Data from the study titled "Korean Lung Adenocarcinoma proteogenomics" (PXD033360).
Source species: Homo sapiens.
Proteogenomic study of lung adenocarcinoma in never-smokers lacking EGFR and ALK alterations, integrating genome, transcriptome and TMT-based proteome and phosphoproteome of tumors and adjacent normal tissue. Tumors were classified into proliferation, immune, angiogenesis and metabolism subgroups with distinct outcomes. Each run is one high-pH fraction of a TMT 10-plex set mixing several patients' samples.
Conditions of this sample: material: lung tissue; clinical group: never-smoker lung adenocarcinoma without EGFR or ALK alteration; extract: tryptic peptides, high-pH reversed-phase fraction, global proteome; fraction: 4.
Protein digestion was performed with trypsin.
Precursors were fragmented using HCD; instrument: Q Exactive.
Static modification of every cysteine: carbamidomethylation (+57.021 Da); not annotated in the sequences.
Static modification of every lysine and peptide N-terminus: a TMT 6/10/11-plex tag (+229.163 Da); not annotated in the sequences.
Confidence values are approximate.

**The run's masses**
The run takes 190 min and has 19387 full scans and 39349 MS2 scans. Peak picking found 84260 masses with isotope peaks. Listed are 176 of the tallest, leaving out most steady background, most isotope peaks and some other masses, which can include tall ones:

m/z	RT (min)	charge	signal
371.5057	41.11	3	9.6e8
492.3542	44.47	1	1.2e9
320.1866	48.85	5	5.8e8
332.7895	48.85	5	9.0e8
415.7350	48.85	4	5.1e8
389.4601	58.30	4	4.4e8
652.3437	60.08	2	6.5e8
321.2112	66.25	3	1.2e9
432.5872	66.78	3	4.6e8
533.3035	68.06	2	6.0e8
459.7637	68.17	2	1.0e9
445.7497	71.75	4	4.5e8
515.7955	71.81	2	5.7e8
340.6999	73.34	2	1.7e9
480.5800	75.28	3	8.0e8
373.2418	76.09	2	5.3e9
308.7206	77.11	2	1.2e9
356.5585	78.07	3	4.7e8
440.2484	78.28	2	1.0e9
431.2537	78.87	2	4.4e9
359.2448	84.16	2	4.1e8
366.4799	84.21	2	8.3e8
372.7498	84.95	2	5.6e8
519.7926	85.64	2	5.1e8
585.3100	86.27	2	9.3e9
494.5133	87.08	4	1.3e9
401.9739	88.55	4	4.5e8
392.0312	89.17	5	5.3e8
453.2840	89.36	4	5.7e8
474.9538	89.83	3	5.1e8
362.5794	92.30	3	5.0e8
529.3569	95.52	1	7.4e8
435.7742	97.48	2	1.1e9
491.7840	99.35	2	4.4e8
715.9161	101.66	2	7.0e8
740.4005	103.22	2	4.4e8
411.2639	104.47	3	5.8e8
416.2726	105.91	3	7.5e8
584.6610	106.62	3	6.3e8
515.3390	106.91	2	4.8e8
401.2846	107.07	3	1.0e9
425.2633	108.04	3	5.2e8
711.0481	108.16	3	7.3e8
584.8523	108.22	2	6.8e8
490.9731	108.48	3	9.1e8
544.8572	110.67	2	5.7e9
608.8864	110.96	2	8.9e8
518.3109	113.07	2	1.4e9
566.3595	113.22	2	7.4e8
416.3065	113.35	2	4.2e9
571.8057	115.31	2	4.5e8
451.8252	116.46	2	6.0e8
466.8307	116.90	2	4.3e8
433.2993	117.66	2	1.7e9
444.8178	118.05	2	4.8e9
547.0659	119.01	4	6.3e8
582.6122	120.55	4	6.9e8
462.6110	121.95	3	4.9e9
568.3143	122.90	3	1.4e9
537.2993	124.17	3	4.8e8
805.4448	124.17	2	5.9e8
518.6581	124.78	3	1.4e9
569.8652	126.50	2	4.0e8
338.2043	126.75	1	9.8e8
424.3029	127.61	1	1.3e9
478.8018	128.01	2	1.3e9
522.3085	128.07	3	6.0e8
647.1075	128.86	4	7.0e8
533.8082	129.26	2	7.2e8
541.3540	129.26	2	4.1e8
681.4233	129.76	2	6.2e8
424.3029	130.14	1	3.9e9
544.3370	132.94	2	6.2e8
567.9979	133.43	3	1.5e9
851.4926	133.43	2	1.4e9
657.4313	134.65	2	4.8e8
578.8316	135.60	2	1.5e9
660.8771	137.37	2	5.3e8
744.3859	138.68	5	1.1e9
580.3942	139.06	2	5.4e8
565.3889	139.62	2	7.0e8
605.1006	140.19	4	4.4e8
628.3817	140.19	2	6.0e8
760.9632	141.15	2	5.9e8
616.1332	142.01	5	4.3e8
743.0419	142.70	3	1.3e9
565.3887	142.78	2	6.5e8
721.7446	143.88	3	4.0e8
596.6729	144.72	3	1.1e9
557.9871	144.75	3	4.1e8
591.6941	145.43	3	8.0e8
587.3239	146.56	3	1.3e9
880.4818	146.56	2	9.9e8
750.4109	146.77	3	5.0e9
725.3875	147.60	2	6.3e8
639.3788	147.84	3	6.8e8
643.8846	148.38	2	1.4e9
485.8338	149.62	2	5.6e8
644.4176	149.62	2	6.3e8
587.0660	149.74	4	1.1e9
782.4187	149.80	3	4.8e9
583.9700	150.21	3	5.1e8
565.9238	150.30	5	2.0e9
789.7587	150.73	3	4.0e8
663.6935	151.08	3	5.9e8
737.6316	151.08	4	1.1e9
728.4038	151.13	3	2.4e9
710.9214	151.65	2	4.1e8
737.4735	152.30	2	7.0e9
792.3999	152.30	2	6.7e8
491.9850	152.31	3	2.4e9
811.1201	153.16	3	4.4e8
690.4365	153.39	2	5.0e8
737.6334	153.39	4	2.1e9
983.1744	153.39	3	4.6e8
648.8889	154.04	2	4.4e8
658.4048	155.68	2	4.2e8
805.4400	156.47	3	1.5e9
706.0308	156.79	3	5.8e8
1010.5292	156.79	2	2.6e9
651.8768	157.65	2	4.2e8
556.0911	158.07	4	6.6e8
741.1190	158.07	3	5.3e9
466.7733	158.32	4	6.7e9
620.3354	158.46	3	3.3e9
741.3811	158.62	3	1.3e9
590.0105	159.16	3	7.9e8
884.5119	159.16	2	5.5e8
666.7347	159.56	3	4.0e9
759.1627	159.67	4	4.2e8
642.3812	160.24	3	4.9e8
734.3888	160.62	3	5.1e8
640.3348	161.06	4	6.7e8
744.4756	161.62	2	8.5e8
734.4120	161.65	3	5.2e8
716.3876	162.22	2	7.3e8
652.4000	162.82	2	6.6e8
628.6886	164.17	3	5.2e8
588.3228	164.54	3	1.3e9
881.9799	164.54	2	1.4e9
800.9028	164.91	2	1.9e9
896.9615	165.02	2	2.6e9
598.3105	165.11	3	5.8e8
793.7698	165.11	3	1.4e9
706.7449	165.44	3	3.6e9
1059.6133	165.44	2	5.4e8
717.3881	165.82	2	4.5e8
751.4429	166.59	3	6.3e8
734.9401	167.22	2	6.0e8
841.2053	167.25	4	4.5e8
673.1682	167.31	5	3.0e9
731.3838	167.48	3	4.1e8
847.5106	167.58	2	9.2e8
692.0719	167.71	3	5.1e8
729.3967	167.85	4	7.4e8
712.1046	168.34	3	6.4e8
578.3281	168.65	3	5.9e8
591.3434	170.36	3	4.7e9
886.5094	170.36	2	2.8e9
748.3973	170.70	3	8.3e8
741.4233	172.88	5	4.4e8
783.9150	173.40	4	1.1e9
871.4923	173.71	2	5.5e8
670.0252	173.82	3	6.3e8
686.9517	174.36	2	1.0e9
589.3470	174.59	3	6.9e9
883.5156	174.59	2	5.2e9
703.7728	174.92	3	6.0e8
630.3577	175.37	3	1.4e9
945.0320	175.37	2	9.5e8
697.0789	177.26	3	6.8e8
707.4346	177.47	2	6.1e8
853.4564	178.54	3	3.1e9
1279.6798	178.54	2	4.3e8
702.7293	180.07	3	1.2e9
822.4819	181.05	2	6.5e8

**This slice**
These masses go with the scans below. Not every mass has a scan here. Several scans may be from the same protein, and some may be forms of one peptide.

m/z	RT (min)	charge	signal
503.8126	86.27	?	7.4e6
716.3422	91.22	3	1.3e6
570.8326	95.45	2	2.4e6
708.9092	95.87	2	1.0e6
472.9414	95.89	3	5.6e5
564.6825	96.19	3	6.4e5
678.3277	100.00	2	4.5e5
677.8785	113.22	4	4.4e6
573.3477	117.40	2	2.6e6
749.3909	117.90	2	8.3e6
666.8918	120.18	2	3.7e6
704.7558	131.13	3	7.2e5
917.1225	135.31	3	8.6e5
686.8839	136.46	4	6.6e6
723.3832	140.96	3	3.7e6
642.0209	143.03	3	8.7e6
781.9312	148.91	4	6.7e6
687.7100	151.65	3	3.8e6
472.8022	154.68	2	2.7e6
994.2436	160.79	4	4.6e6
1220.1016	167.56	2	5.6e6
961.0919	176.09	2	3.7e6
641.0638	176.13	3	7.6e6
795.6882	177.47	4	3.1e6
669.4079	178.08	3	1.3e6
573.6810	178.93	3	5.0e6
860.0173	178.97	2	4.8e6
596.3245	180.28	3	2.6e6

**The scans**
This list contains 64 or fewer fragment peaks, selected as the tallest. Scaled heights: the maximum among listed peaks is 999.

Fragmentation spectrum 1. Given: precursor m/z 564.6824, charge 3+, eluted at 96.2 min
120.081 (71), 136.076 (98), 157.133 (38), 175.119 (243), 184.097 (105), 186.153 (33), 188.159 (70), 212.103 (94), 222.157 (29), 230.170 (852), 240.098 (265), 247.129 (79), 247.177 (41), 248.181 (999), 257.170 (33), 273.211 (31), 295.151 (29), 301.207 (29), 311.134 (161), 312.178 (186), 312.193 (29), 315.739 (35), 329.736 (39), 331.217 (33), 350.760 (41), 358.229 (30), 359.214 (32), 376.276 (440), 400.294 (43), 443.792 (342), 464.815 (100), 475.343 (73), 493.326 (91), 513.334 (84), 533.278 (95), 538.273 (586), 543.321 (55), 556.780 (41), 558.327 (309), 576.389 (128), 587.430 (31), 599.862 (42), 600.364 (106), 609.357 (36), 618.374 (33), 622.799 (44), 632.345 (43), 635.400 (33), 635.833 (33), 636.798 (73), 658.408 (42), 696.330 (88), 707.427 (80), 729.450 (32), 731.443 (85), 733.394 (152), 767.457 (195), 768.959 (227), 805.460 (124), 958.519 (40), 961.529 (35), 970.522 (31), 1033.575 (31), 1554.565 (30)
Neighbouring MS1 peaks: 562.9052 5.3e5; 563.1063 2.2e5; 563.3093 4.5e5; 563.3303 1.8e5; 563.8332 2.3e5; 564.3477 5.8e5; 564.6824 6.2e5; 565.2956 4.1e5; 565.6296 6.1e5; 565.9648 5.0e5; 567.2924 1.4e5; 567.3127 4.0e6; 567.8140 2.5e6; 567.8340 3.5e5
Best match: AKLDNDTVK at M+1, probability 99%
Identified fragments: cleaved tag at 230.170, y1 at 376.276, b4²⁺ at 443.792, b6²⁺ at 558.327, y3 at 576.389, y5 at 805.460, y2 at 475.343, b2²⁺ at 329.736, a1 at 273.211, y7 at 1033.575, b1 at 301.207

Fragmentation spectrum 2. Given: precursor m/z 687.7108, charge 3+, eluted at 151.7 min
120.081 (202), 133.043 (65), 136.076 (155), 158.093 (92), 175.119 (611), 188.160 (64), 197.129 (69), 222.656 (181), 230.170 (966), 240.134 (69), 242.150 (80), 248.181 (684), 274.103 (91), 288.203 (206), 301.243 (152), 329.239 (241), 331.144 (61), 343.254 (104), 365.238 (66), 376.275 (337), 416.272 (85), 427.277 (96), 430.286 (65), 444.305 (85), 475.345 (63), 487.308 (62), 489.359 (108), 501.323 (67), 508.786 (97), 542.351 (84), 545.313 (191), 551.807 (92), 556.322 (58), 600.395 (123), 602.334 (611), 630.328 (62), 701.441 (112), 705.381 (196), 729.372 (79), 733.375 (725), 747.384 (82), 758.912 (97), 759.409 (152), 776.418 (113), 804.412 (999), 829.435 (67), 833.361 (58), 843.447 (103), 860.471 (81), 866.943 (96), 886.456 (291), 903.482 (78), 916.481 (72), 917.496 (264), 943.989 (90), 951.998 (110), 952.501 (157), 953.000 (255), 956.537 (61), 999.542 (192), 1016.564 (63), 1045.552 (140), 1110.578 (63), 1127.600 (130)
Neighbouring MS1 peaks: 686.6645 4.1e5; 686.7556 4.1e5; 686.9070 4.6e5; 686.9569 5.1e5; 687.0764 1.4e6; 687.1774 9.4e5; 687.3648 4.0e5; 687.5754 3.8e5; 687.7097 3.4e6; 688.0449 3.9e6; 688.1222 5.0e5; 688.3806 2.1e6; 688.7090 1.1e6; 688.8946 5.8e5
Best match: VSEGMALQLGCLELRR, probability 99%
Identified fragments: b6 at 804.412, cleaved tag at 230.170, b5 at 733.375, y1 at 175.119, b4 at 602.334, y7-NH3 at 886.456, b7 at 917.496, b1 at 329.239, a5 at 705.381, y8-NH3 at 999.542, b3 at 545.313, y3²⁺ at 222.656, y13²⁺ isotope at 759.409, a1 at 301.243, b8 at 1045.552, y9-NH3 at 1127.600, a6 at 776.418, y8²⁺ at 508.786, y13²⁺ at 758.912, y3-NH3 at 427.277, y15²⁺ at 866.943, y1-NH3 at 158.093, int(SEG) at 274.103, b2 at 416.272, y3 at 444.305, int(LQ) at 242.150, y7 at 903.482, y6-NH3 at 829.435, C(cam) immonium at 133.043, y8 at 1016.564, int(LGC) at 331.144, y4-NH3 at 556.322

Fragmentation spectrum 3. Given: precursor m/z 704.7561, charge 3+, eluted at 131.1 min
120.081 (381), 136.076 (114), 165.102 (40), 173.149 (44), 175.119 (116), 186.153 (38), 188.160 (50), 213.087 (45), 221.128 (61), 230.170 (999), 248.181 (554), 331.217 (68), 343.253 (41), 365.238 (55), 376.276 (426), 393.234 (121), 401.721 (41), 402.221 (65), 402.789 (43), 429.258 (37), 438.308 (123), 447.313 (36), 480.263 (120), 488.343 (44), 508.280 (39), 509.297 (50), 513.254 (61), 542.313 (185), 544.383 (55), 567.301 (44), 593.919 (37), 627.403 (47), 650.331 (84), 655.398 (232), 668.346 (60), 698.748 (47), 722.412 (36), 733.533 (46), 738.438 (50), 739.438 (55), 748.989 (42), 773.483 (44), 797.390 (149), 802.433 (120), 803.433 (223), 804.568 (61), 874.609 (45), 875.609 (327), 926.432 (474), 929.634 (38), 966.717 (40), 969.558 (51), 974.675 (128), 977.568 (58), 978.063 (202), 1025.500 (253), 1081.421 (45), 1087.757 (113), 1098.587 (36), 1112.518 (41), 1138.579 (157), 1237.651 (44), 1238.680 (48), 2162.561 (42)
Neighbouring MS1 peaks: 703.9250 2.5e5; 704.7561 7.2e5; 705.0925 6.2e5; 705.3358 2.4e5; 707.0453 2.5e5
Best match: YSSTEEVLVAAKK, probability 99%
Identified fragments: cleaved tag at 230.170, b6 at 926.432, y1 at 376.276, y4 at 875.609, b7 at 1025.500, b8 at 1138.579, b5 at 797.390, y5 at 974.675, y4²⁺ at 438.308, b1 at 393.234, b2 at 480.263, Y immonium at 136.076, y6 at 1087.757, b4-H2O at 650.331, y3 at 804.568, b4 at 668.346, a1 at 365.238, y6²⁺ at 544.383, precursor-H2O³⁺ at 698.748, y2 at 733.533, b3 at 567.301, b9 at 1237.651, y10²⁺ at 773.483, y3²⁺ at 402.789, y7²⁺ at 593.919

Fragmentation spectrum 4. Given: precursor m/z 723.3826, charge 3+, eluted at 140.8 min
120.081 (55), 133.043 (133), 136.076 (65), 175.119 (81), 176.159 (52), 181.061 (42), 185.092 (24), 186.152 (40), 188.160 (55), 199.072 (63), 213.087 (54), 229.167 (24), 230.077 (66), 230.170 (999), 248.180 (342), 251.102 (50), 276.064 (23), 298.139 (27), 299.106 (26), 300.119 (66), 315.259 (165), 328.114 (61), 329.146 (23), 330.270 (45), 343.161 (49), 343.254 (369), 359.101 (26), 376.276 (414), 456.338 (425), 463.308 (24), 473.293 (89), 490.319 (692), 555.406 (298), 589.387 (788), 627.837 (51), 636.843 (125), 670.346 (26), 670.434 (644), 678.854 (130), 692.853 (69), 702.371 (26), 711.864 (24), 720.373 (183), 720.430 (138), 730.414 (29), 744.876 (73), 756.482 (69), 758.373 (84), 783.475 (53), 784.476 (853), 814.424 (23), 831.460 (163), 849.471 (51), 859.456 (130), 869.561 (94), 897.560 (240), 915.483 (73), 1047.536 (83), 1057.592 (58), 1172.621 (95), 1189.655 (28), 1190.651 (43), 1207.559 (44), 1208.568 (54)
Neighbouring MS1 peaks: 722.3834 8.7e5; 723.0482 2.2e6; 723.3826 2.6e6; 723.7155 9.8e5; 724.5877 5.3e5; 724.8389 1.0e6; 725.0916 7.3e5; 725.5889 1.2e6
Best match: ILVDNLCDM[+15.9949]EMVNK, probability 90%
Identified fragments: cleaved tag at 230.170, b5 at 784.476, y3 at 589.387, y2 at 490.319, b4 at 670.434, b2 at 456.338, y1 at 376.276, b1 at 343.254, b3 at 555.406, b6 at 897.560, a1 at 315.259, y5-H2O at 831.460, y4 at 720.430, C(cam) immonium at 133.043, b8 at 1172.621, a6 at 869.561, y2-NH3 at 473.293, y7-CH4SO at 1047.536, a5 at 756.482, int(DN) at 230.077, b7 at 1057.592, y8-CH4SO isotope at 1208.568, y5 at 849.471, int(DNL) at 343.161, y8-CH4SO at 1207.559, int(VDN) at 329.146, int(CD) at 276.064

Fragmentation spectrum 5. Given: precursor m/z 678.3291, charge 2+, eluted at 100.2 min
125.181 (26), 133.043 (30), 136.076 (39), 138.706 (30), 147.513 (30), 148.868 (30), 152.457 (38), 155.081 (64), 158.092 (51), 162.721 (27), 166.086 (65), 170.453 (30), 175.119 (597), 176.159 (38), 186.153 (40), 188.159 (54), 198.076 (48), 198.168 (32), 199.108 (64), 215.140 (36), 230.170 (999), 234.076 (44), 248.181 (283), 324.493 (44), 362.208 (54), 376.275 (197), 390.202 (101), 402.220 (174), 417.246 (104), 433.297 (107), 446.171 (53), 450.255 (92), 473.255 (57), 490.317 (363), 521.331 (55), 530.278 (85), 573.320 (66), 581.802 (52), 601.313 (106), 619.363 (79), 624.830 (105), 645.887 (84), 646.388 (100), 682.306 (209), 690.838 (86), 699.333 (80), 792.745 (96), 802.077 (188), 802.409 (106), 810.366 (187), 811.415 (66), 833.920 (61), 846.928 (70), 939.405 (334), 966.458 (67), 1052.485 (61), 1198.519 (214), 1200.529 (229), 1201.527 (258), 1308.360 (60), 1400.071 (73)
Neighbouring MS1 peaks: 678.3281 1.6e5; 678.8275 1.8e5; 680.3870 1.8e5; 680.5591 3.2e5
Best match: CYEQELER, probability 98%
Identified fragments: cleaved tag at 230.170, y1 at 175.119, b5 at 939.405, b3 at 682.306, b4 at 810.366, y3 at 417.246, b1 at 390.202, y7 at 966.458, b6 at 1052.485, a1 at 362.208, y1-NH3 at 158.092, Y immonium at 136.076, C(cam) immonium at 133.043

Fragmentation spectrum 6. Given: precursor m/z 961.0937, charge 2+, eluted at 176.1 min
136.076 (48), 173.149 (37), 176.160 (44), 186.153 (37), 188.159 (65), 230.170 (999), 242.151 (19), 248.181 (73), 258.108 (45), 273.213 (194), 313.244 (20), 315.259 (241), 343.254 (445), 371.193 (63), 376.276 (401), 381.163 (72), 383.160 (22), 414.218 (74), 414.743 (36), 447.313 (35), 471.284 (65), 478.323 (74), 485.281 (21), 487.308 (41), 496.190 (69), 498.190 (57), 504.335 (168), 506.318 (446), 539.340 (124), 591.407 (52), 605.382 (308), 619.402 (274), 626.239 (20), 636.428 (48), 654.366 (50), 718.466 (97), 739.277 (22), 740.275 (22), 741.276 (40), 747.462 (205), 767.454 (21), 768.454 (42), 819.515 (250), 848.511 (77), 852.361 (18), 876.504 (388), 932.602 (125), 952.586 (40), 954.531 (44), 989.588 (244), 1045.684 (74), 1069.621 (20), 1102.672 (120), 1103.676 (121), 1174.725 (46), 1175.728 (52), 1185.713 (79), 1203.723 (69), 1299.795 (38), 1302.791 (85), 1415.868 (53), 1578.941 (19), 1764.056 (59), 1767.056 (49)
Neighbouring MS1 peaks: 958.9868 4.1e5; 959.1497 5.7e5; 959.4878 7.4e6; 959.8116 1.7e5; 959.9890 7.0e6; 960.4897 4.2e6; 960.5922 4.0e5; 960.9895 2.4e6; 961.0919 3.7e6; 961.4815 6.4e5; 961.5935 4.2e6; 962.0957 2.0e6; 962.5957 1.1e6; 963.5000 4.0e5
Best match: LYLQELITITQK, probability 99%
Identified fragments: cleaved tag at 230.170, b2 at 506.318, b1 at 343.254, y1 at 376.276, b5 at 876.504, y3 at 605.382, b3 at 619.402, y5 at 819.515, b6 at 989.588, a1 at 315.259, b4 at 747.462, y2 at 504.335, y6 at 932.602, b7 isotope at 1103.676, b7 at 1102.672, y4 at 718.466, y9 at 1302.791, b8-H2O at 1185.713, a5 at 848.511, y7 at 1045.684, a2 at 478.323, b8 at 1203.723, int(LQE) at 371.193, y10 at 1415.868, a3 at 591.407, a8 at 1175.728, Y immonium at 136.076, y8 at 1174.725, int(QE) at 258.108, y2-NH3 at 487.308, precursor-NH3²⁺ at 952.586, y11 at 1578.941, int(LQ) at 242.151

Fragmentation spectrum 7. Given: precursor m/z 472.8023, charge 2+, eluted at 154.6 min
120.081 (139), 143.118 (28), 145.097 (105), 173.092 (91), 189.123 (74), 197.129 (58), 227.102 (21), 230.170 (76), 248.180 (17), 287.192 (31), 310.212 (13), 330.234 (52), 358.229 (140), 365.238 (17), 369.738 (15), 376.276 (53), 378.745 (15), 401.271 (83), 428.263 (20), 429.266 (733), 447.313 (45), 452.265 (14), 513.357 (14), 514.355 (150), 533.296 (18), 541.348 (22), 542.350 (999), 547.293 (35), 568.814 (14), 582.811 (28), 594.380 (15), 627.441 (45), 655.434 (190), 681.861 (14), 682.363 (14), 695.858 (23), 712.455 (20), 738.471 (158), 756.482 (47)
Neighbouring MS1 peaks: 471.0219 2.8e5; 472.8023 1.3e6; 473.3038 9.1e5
Best match: GAALITAV, probability 99%
Identified fragments: b4 at 542.350, b3 at 429.266, b5 at 655.434, b6-H2O at 738.471, a4 at 514.355, b2 at 358.229, int(TA-CO) at 145.097, int(TA) at 173.092, a3 at 401.271, cleaved tag at 230.170, y2 at 189.123, a2 at 330.234, b6 at 756.482, a5 at 627.441, b1 at 287.192

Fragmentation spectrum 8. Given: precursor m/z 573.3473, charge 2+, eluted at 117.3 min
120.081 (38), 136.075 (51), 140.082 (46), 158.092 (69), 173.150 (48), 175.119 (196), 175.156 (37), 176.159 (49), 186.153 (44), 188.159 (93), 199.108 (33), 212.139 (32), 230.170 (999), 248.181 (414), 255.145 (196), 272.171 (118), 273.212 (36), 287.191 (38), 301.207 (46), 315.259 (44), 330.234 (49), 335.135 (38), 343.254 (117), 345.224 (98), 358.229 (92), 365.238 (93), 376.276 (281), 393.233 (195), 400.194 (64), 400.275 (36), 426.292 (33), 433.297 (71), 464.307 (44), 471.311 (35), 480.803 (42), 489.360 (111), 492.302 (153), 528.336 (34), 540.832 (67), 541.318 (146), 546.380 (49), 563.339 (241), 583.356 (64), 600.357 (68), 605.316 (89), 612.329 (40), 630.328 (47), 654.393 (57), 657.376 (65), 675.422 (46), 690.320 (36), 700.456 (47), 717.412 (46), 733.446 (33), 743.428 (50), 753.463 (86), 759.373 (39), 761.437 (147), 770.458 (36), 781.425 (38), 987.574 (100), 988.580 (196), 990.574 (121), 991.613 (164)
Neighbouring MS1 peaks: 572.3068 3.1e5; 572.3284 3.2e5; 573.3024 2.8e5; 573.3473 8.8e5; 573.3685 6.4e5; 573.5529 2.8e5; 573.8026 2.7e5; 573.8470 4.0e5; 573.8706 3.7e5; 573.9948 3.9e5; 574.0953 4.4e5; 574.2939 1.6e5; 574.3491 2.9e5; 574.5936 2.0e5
Best match: YVAPTIPR, probability 99%
Identified fragments: cleaved tag at 230.170, b3 at 563.339, y1 at 175.119, y2-NH3 at 255.145, b1 at 393.233, b2 at 492.302, b5 at 761.437, y2 at 272.171, a1 at 365.238, y7 at 753.463, y1-NH3 at 158.092, y5 at 583.356, y6 at 654.393, Y immonium at 136.075, b5-H2O at 743.428, a2 at 464.307, a5 at 733.446

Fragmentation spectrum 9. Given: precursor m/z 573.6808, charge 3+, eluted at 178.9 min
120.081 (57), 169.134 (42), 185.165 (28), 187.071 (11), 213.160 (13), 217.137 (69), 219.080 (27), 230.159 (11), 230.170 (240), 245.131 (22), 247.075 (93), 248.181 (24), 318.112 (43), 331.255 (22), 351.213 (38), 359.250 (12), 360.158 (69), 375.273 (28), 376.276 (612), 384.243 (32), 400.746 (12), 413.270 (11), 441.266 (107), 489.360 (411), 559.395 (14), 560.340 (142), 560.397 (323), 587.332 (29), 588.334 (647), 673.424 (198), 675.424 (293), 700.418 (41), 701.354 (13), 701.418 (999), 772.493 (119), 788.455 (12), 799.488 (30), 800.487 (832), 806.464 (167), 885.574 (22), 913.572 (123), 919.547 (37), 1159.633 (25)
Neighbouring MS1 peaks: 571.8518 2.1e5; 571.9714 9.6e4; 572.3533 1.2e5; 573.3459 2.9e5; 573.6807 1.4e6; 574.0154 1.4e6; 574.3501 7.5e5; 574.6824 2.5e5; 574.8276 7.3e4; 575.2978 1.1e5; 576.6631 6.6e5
Best match: PGGFLVIMDALK, probability 99%
Identified fragments: b5 at 701.418, b6 at 800.487, b4 at 588.334, y1 at 376.276, y2 at 489.360, y3 at 560.397, y4 at 675.424, cleaved tag at 230.170, a5 at 673.424, y5 at 806.464, a4 at 560.340, b7 at 913.572, a6 at 772.493, b3 at 441.266, int(MD) at 247.075, int(IM-CO) at 217.137, int(IMD) at 360.158, F immonium at 120.081, int(MDA) at 318.112, y6 at 919.547, b2 at 384.243, int(LV-CO) at 185.165, int(MD-CO) at 219.080, b9 at 1159.633, int(IM) at 245.131, a7 at 885.574, int(LV) at 213.160, y5-H2O at 788.455, y1-NH3 at 359.250, a3 at 413.270, int(DA) at 187.071

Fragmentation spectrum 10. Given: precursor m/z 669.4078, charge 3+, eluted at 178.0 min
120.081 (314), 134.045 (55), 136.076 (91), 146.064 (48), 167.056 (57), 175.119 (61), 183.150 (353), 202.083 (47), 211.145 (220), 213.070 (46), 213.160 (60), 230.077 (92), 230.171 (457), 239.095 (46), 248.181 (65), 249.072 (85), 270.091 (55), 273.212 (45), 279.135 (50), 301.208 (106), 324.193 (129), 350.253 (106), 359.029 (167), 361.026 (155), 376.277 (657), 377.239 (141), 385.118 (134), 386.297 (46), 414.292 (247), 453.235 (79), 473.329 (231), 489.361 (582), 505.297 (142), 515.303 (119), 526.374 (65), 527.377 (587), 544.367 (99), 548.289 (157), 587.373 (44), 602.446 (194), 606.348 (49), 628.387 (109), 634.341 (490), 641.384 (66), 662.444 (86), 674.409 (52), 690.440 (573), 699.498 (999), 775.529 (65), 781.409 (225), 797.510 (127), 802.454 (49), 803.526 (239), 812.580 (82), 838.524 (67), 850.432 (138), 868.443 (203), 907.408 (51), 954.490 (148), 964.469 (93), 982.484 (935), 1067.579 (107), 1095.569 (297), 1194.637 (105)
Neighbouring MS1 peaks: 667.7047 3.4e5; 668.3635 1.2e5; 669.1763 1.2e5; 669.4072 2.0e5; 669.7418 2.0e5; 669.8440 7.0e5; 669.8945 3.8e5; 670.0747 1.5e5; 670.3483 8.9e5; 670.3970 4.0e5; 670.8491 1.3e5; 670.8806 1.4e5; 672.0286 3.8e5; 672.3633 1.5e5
Best match: FQEFSNIVIPLIK, probability 99%
Identified fragments: y4 at 699.498, b6 at 982.484, y1 at 376.277, y2 at 489.361, b3 at 634.341, cleaved tag at 230.171, int(IP-CO) at 183.150, F immonium at 120.081, b7 at 1095.569, b4 at 781.409, int(IP) at 211.145, b5 at 868.443, y3 at 602.446, a6 at 954.490, b2 at 505.297, b1 at 377.239, b5-H2O at 850.432, a7 at 1067.579, y4²⁺ at 350.253, b8 at 1194.637, b6-H2O at 964.469, y5 at 812.580, int(IV) at 213.160, a3 at 606.348, int(SN) at 202.083

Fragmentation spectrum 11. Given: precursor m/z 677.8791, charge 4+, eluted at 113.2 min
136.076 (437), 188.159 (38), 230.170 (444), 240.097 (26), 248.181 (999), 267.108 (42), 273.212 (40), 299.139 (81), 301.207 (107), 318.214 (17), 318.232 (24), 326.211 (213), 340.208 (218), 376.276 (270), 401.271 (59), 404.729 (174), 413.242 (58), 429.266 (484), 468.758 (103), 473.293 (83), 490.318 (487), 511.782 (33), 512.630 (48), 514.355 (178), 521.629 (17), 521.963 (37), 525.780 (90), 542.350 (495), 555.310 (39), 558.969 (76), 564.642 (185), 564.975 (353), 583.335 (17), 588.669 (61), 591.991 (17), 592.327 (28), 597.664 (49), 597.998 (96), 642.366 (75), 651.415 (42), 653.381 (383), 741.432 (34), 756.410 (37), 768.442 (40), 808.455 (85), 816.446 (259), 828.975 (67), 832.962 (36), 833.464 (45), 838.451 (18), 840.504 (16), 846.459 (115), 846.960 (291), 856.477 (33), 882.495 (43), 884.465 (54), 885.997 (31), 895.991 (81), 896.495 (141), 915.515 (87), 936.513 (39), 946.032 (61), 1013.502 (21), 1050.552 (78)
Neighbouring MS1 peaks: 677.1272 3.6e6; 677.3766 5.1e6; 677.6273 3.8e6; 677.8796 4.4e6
Best match: no confident match

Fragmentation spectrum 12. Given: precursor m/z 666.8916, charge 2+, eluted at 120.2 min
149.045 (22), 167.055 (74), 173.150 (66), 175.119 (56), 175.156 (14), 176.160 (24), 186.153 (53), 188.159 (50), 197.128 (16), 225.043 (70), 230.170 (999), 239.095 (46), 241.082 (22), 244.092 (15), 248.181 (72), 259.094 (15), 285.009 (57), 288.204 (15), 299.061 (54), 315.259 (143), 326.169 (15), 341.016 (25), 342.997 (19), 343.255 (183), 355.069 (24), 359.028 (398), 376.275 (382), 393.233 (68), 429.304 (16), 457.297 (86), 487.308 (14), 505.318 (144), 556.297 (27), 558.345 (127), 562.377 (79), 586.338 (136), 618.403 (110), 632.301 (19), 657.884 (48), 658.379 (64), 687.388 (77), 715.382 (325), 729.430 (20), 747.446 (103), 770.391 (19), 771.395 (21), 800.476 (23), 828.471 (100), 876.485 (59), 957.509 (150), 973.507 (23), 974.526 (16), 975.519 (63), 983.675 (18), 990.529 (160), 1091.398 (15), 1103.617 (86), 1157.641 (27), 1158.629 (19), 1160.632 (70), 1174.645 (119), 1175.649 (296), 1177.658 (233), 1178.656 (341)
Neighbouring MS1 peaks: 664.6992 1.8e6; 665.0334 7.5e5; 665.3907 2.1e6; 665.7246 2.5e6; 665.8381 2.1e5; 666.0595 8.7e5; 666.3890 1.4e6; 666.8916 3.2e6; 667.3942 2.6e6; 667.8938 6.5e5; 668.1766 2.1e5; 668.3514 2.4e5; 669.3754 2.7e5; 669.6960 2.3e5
Best match: LNEELEK, probability 45%; alternatively LNEEIEK, probability 45%
The I/L forms fit the peaks equally well.
Identified fragments for the first candidate: cleaved tag at 230.170, y1 at 376.275, b4 at 715.382, b1 at 343.255, y6 at 990.529, b6 at 957.509, y2 at 505.318, a1 at 315.259, b3 at 586.338, a3 at 558.345, y3 at 618.403, y4 at 747.446, b5 at 828.471, b2 at 457.297, a4 at 687.388, precursor-NH3²⁺ at 658.379, y5 at 876.485, precursor-H2O²⁺ at 657.884, a5 at 800.476, y6-NH3 at 973.507, y4-H2O at 729.430, a2 at 429.304, y2-H2O at 487.308

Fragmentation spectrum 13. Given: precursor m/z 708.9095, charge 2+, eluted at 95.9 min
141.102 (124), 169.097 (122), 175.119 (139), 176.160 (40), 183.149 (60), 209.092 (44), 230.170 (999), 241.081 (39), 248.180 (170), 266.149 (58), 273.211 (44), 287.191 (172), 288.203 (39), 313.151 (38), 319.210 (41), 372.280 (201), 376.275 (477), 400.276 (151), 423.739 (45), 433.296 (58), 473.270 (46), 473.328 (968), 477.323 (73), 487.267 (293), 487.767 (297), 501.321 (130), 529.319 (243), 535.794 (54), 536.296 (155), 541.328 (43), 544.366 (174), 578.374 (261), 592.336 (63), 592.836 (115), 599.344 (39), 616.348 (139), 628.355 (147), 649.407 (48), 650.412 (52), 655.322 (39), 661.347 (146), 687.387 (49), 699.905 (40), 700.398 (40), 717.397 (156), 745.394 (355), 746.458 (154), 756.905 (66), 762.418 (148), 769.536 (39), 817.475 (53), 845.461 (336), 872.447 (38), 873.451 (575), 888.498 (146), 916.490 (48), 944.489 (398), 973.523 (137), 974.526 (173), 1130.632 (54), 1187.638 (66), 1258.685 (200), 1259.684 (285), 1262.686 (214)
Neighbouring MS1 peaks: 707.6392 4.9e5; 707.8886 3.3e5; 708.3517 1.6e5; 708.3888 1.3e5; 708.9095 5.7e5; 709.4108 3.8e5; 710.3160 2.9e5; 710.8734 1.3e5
Best match: GLESEQAPK, probability 99%
Identified fragments: cleaved tag at 230.170, y2 at 473.328, b6 at 873.451, y1 at 376.275, b7 at 944.489, b5 at 745.394, a6 at 845.461, b3 at 529.319, a2 at 372.280, y3 at 544.366, b1 at 287.191, a5 at 717.397, b2 at 400.276, y6 at 888.498, b4 at 616.348, a3 at 501.321, int(AP-CO) at 141.102, int(AP) at 169.097, y8 at 1130.632, a7 at 916.490, precursor-NH3²⁺ at 700.398, precursor-H2O²⁺ at 699.905

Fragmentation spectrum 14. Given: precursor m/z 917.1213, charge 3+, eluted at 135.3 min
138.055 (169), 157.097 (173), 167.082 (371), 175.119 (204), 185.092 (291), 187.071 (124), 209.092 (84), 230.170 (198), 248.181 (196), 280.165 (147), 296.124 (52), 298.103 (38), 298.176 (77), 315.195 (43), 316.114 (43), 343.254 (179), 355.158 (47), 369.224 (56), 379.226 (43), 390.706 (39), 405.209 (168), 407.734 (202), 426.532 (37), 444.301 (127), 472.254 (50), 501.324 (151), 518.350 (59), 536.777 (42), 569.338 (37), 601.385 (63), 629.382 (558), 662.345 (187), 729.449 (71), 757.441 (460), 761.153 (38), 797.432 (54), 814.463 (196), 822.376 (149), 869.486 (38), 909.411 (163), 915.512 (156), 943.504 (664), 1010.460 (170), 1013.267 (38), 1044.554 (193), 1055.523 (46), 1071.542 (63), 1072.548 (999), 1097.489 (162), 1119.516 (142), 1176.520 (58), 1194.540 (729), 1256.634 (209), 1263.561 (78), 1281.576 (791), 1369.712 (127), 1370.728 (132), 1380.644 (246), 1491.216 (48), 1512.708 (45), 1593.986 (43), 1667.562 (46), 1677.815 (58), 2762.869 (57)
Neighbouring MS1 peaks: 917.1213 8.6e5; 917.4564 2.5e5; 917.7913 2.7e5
Best match: LTGQQGEEPSLVSPSTSCGSLTER, probability 99%
Identified fragments: b8 at 1072.548, y12 at 1281.576, y11 at 1194.540, b7 at 943.504, b4 at 629.382, b5 at 757.441, int(PS-H2O) at 167.082, int(PS) at 185.092, y13 at 1380.644, b10 at 1256.634, y1 at 175.119, cleaved tag at 230.170, b6 at 814.463, a8 at 1044.554, y6 at 662.345, b1 at 343.254, int(PS-CO) at 157.097, y9 at 1010.460, y3 at 405.209, y8 at 909.411, y10 at 1097.489, a7 at 915.512, b3 at 501.324, y7 at 822.376, int(PSL-H2O) at 280.165, b2 at 444.301, b11 at 1369.712, int(GE) at 187.071, y12-H2O at 1263.561, int(PSL) at 298.176, a5 at 729.449, a4 at 601.385, y16 at 1677.815, b6-NH3 at 797.432, b8-NH3 at 1055.523, int(GEE) at 316.114, int(GEE-H2O) at 298.103

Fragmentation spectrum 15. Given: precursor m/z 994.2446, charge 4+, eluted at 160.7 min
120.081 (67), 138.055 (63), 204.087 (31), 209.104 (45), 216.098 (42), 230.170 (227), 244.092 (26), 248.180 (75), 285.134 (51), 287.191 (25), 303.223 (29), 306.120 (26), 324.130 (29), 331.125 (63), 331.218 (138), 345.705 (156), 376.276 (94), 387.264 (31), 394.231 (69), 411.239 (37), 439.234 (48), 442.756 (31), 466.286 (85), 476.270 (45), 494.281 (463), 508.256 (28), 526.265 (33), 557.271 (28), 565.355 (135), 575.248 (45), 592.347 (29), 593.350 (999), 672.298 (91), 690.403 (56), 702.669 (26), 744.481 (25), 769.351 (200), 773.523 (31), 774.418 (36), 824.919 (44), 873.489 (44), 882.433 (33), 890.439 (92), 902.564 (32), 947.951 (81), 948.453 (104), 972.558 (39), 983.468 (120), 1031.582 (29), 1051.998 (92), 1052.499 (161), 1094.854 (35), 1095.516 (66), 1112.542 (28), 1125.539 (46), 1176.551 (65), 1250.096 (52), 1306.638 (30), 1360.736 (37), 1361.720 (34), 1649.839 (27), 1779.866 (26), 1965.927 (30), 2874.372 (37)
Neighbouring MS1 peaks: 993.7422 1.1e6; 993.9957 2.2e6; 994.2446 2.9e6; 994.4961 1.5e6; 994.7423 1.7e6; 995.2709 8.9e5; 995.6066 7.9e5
Best match: TYVPPPFSQDLFTFHADMCQSQNEELQRK at M+2, probability 98%
Identified fragments: b3 at 593.350, b2 at 494.281, cleaved tag at 230.170, y15²⁺ isotope at 1052.499, b1 at 331.218, a3 at 565.355, y14²⁺ at 983.468, y13²⁺ isotope at 948.453, y1 at 376.276, y12²⁺ at 890.439, y15²⁺ at 1051.998, int(PPFSQD) at 672.298, a2 at 466.286, y13²⁺ at 947.951, F immonium at 120.081, int(SQD) at 331.125, b4 at 690.403, int(FH) at 285.134, int(PPPF) at 439.234, y16²⁺ at 1125.539, int(PFSQD) at 575.248, int(HA) at 209.104, b2-H2O at 476.270, y11²⁺ at 824.919, int(SQ) at 216.098, y9 at 1360.736, y25³⁺ at 1094.854, int(PPPFS) at 526.265, y5 at 902.564, y4 at 773.523, y4²⁺ at 387.264, y14 at 1965.927, a1 at 303.223, int(HAD) at 324.130, b7 at 1031.582, int(PPFSQ) at 557.271, y12 at 1779.866, int(QD) at 244.092

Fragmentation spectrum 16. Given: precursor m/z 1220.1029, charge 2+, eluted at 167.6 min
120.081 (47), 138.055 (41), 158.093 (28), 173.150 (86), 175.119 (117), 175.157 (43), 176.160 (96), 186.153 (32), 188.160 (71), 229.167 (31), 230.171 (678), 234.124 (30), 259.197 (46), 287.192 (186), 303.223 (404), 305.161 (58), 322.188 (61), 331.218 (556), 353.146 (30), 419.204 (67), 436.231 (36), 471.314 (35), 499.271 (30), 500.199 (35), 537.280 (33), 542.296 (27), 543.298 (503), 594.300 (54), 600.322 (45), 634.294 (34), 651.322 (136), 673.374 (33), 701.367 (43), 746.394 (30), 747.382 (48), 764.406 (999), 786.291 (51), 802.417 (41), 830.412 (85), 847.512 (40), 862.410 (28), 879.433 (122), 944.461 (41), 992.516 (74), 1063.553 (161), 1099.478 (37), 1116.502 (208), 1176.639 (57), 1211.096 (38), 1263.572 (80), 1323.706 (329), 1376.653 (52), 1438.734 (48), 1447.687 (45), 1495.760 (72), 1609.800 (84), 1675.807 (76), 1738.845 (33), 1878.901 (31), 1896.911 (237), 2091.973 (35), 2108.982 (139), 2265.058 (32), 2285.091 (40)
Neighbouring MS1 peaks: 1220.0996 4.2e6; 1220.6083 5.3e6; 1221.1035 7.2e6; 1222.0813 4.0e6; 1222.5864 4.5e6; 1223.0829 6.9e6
Best match: TPDGTENGDFLALDLGGTNFR, probability 99%
Identified fragments: y7 at 764.406, cleaved tag at 230.171, b1 at 331.218, b3 at 543.298, a1 at 303.223, y12 at 1323.706, y18 at 1896.911, b9 at 1116.502, y10 at 1063.553, y20 at 2108.982, y6 at 651.322, y8 at 879.433, y1 at 175.119, b6 at 830.412, y15 at 1609.800, b10 at 1263.572, b14 at 1675.807, y9 at 992.516, y14 at 1495.760, y3-NH3 at 419.204, y2 at 322.188, y2-NH3 at 305.161, y11 at 1176.639, y5 at 594.300, b11 at 1376.653, y13 at 1438.734, y7-NH3 at 747.382, F immonium at 120.081, b4 at 600.322, b12 at 1447.687, b5 at 701.367, b7 at 944.461, a6 at 802.417, precursor-H2O²⁺ at 1211.096, b9-NH3 at 1099.478, y3 at 436.231, int(PDGTE) at 500.199, y20-NH3 at 2091.973, y6-NH3 at 634.294, a5 at 673.374, y16 at 1738.845, y4 at 537.280, y18-H2O at 1878.901, y7-H2O at 746.394, y8-NH3 at 862.410, y1-NH3 at 158.093

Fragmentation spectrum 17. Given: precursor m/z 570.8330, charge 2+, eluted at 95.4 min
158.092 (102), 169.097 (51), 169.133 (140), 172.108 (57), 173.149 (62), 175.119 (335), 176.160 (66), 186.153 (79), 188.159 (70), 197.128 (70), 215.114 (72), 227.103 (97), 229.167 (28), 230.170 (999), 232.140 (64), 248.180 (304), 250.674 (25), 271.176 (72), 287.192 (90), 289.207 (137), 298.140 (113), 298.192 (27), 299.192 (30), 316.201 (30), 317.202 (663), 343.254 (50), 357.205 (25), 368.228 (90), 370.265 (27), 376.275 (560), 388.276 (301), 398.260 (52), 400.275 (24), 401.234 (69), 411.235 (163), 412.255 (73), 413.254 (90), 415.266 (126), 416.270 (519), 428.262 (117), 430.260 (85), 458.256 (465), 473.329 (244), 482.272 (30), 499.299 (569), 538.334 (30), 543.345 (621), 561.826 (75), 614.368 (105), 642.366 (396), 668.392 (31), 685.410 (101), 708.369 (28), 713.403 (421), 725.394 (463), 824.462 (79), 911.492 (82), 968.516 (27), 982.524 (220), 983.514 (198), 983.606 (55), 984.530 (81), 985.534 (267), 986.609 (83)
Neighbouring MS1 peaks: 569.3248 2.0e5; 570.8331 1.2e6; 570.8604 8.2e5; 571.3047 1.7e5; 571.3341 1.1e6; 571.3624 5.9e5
Best match: SVPEAPVGR, probability 99%
Identified fragments: cleaved tag at 230.170, b1 at 317.202, y5 at 499.299, b2 at 416.270, y7 at 725.394, b5 at 713.403, b4 at 642.366, y1 at 175.119, a2 at 388.276, y4-NH3 at 411.235, int(VP-CO) at 169.133, a1 at 289.207, y4 at 428.262, int(PEA) at 298.140, a4 at 614.368, y1-NH3 at 158.092, a5 at 685.410, int(PE) at 227.103, y8 at 824.462, precursor-H2O²⁺ at 561.826, y2-NH3 at 215.114, int(VP) at 197.128, y2 at 232.140, b2-H2O at 398.260, int(AP) at 169.097, y5-NH3 at 482.272, y7-NH3 at 708.369

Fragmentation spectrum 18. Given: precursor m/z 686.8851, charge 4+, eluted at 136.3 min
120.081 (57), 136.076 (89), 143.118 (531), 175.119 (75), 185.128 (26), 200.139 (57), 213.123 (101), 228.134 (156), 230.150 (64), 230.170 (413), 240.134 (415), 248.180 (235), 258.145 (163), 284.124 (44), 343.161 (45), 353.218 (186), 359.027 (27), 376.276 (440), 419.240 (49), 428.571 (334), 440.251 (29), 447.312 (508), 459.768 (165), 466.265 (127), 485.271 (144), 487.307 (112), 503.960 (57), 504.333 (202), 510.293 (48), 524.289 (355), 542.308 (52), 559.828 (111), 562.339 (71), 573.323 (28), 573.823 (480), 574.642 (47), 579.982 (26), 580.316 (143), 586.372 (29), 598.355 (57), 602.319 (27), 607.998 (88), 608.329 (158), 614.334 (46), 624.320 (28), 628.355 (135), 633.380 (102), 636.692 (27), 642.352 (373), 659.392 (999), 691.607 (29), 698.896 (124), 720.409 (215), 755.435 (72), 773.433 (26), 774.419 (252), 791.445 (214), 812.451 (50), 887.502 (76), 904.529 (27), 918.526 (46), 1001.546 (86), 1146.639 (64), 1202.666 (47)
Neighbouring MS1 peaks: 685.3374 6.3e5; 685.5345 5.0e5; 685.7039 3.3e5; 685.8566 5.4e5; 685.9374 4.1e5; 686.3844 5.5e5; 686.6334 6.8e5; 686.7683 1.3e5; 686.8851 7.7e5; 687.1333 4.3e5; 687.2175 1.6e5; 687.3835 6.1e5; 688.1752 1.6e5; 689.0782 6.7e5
Best match: DKTDEVHLLNDTLASEQK at M+1, probability 99%
Identified fragments: b6²⁺ at 573.823, y1 at 376.276, cleaved tag at 230.170, b7²⁺ at 642.352, b5²⁺ at 524.289, b7³⁺ at 428.571, y5-NH3 at 774.419, y4 at 720.409, y5 at 791.445, y2 at 504.333, b4²⁺ at 459.768, int(LN) at 228.134, b11³⁺ at 580.316, b8³⁺ at 466.265, b8²⁺ at 698.896, y2-NH3 at 487.307, y3 at 633.380, y6-NH3 at 887.502, b9²⁺ at 755.435, b6 at 1146.639, b9³⁺ at 503.960, int(LN-CO) at 200.139, b10²⁺ at 812.451, b4 at 918.526, int(LND) at 343.161, y6 at 904.529, int(LA) at 185.128, y5-H2O at 773.433

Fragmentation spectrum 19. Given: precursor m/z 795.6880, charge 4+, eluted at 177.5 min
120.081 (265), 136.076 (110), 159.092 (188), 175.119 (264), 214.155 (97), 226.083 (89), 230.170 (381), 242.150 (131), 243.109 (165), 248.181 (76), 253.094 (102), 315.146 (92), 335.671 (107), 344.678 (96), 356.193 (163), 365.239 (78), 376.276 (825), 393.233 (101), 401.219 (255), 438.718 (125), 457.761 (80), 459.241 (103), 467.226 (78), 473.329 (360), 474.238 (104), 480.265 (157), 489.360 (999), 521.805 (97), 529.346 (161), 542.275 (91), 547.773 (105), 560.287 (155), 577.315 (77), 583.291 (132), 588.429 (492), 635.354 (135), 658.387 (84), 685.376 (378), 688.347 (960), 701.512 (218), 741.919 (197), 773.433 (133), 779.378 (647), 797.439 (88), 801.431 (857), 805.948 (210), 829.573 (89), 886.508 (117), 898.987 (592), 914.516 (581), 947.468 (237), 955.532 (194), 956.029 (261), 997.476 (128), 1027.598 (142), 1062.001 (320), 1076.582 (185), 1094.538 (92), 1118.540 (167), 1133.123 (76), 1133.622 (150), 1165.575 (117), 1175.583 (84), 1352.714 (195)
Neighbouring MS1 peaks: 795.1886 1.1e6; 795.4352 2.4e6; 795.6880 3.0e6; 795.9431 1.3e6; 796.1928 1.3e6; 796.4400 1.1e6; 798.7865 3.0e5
Best match: DNTQLLINQLWQLPTERVEEAIVAR at M+1, probability 95%
Identified fragments: b4 at 688.347, b5 at 801.431, y15²⁺ at 898.987, b6 at 914.516, cleaved tag at 230.170, y12²⁺ at 685.376, y1 at 175.119, y16²⁺ isotope at 956.029, y14²⁺ at 805.948, y13²⁺ at 741.919, y12-NH3 at 1352.714, y16²⁺ at 955.532, W immonium at 159.092, y18²⁺ at 1076.582, int(NQ) at 243.109, int(INQ) at 356.193, y5 at 529.346, b3 at 560.287, y19²⁺ isotope at 1133.622, b7 at 1027.598, a5 at 773.433, int(QL) at 242.150, y8 at 886.508, b2 at 459.241, int(QL-CO) at 214.155, y9²⁺ at 521.805, int(WQ) at 315.146, b3-H2O at 542.275, y14-NH3²⁺ at 797.439, y6 at 658.387, y10-H2O²⁺ at 577.315, y19²⁺ at 1133.123

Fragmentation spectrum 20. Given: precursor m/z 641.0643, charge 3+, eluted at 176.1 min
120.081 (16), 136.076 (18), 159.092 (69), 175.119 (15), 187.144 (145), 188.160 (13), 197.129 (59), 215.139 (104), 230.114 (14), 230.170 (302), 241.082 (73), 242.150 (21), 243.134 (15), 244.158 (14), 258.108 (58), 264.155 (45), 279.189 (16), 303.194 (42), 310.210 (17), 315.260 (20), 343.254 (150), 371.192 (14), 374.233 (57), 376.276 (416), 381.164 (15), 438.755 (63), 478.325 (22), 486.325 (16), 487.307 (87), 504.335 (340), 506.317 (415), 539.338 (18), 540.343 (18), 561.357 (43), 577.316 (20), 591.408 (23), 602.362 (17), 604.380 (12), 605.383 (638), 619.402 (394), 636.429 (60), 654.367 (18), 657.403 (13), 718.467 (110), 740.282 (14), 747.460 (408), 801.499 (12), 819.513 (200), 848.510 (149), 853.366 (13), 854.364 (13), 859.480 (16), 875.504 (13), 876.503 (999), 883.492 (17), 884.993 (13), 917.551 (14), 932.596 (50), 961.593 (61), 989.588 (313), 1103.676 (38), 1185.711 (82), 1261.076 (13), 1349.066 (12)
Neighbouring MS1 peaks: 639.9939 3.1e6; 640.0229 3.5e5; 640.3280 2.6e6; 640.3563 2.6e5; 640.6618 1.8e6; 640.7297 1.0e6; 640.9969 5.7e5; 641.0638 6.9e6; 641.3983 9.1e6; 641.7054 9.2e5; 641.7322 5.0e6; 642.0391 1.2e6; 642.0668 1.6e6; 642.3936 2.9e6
Same neutral mass as scan 6, in a different charge state and at about the same time. The peaks in common include scan 6's b5, b6, y1, y2, y3, y4, y5 and y6.
Best match: LYLQELITITQK, probability 99%
Identified fragments: b5 at 876.503, y3 at 605.383, y1 at 376.276, b2 at 506.317, b4 at 747.460, b3 at 619.402, y2 at 504.335, b6 at 989.588, cleaved tag at 230.170, y5 at 819.513, b1 at 343.254, a5 at 848.510, int(IT-CO) at 187.144, y4 at 718.467, int(IT) at 215.139, y2-NH3 at 487.307, b8-H2O at 1185.711, a6 at 961.593, int(IT-H2O) at 197.129, int(QE) at 258.108, y6 at 932.596, y3²⁺ at 303.194, a3 at 591.408, a2 at 478.325, int(LQ) at 242.150, a1 at 315.260, Y immonium at 136.076, b5-NH3 at 859.480, y2-H2O at 486.325, int(EL) at 243.134, y2-NH3²⁺ at 244.158, int(TQ) at 230.114, int(LQE) at 371.192, y5-H2O at 801.499

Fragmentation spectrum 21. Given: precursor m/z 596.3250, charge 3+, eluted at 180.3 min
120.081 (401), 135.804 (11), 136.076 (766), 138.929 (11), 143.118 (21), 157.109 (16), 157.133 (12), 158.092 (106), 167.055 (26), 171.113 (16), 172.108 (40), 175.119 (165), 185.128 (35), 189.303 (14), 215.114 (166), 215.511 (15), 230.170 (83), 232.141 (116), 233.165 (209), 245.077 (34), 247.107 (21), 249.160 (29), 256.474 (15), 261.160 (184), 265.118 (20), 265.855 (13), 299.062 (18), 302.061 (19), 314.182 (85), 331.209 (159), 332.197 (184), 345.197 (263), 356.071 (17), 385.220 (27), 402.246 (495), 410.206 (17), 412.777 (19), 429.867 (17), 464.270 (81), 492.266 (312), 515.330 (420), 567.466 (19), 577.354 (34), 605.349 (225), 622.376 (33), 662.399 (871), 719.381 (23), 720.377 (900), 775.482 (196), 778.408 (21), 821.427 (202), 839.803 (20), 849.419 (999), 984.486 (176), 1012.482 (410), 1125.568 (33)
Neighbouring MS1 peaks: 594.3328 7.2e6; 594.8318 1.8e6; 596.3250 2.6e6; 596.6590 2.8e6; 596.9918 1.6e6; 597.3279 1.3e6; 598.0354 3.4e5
Best match: DFLDEYIFLAVGR, probability 99%
Identified fragments: b5 at 849.419, b4 at 720.377, y6 at 662.399, Y immonium at 136.076, y4 at 402.246, y5 at 515.330, b6 at 1012.482, F immonium at 120.081, b2 at 492.266, b1 at 345.197, b3 at 605.349, int(FL-CO) at 233.165, a5 at 821.427, y7 at 775.482, int(FL) at 261.160, int(FLA) at 332.197, a6 at 984.486, y2-NH3 at 215.114, y1 at 175.119, y3 at 331.209, y2 at 232.141, y1-NH3 at 158.092, y3-NH3 at 314.182, cleaved tag at 230.170, a2 at 464.270, int(LA) at 185.128, int(DE) at 245.077, a3 at 577.354, b7 at 1125.568, y4-NH3 at 385.220, int(AV-CO) at 143.118, y1-H2O at 157.109, int(AV) at 171.113, int(LA-CO) at 157.133

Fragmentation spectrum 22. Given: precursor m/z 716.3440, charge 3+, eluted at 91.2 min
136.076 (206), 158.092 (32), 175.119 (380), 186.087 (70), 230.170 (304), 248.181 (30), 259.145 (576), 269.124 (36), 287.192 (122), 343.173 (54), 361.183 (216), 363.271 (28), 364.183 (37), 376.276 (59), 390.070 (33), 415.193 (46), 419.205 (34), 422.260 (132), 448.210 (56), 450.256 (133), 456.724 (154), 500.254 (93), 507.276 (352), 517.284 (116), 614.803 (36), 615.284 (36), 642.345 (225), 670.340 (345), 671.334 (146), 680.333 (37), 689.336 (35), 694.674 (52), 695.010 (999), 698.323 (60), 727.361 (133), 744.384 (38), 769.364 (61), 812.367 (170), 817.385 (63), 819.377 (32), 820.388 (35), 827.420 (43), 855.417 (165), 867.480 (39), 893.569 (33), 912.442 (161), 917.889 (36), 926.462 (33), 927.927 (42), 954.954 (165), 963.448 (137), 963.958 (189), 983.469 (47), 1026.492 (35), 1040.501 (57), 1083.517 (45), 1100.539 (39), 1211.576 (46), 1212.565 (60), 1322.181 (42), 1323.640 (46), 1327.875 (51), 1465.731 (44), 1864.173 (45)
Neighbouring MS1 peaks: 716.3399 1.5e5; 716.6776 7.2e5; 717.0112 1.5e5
Best match: GYGYGQGAGTLNM[+15.9949]DRGER, probability 99%
Identified fragments: precursor-CH4SO³⁺ at 695.010, y4²⁺ at 259.145, y1 at 175.119, b3 at 507.276, b4 at 670.340, cleaved tag at 230.170, a4 at 642.345, y3 at 361.183, Y immonium at 136.076, y15-NH3²⁺ at 812.367, b6 at 855.417, b7 at 912.442, b2 at 450.256, b5 at 727.361, a2 at 422.260, b1 at 287.192, y4 at 517.284, y4-NH3 at 500.254, int(GQ) at 186.087, b9 at 1040.501, y3-H2O at 343.173, a6 at 827.420, y10-CH4SO at 1100.539, y5-NH3 at 615.284, y1-NH3 at 158.092

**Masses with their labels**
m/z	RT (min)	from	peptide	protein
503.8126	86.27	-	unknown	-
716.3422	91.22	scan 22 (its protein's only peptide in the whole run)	GYGYGQGAGTLNM[+15.9949]DRGER	CSRP2 (rests on one peptide)
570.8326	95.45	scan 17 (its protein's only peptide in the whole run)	SVPEAPVGR	IGSF8 (rests on one peptide)
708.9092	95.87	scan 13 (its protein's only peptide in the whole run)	GLESEQAPK	FGD5 (rests on one peptide)
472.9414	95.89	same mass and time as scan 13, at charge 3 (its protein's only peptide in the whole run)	GLESEQAPK	FGD5 (rests on one peptide)
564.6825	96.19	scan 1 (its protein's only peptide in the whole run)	AKLDNDTVK at M+1	SPEN (rests on one peptide)
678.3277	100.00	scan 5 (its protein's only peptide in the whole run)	CYEQELER	OPHN1 (rests on one peptide)
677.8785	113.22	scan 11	unknown	-
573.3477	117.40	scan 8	YVAPTIPR	PPP1R12A
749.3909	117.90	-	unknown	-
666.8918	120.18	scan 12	LNEELEK (I or L uncertain)	AKAP9 (or a close relative)
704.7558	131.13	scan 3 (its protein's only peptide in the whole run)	YSSTEEVLVAAKK	ITGA1 (rests on one peptide)
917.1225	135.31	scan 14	LTGQQGEEPSLVSPSTSCGSLTER	AKAP9
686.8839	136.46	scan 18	DKTDEVHLLNDTLASEQK at M+1	AKAP9
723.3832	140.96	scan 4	ILVDNLCDM[+15.9949]EMVNK	PPP1R12A
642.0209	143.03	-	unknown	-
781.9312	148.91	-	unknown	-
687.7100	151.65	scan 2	VSEGMALQLGCLELRR	PTK2B
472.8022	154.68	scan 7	GAALITAV	HK1 (or a close relative)
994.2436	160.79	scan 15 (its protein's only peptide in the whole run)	TYVPPPFSQDLFTFHADMCQSQNEELQRK at M+2	AFM (rests on one peptide)
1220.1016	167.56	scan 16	TPDGTENGDFLALDLGGTNFR	HK1
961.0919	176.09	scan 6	LYLQELITITQK	ECPAS
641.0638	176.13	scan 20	LYLQELITITQK	ECPAS
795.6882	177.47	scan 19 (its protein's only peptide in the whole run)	DNTQLLINQLWQLPTERVEEAIVAR at M+1	RRS1 (rests on one peptide)
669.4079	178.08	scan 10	FQEFSNIVIPLIK	ECPAS
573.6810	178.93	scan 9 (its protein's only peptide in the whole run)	PGGFLVIMDALK	NNMT (rests on one peptide)
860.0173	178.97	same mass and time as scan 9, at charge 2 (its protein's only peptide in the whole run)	PGGFLVIMDALK	NNMT (rests on one peptide)
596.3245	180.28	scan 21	DFLDEYIFLAVGR	DDX3X (or a close relative)

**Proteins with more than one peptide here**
- Scans 4 and 8: 2 peptides of Protein phosphatase 1 regulatory subunit 12A (PPP1R12A, O14974). These scans cover residues 250-263 and 496-503 of its 1030 residues.
- Scans 6, 10 and 20: 2 peptides of Proteasome adapter and scaffold protein ECM29 (ECPAS, Q5VYK3). These scans cover residues 1523-1534 and 1651-1663 of its 1845 residues.
- Scans 7 and 16: 2 peptides of Hexokinase-1 (HK1, P19367). These scans cover residues 519-539 and 900-907 of its 917 residues. 1 of the peptides could also come from a close relative.
- Scans 12, 14 and 18: 3 peptides of A-kinase anchor protein 9 (AKAP9, Q99996). These scans cover residues 839-845, 3198-3215 and 3564-3587 of its 3907 residues. 1 of the peptides could also come from a close relative.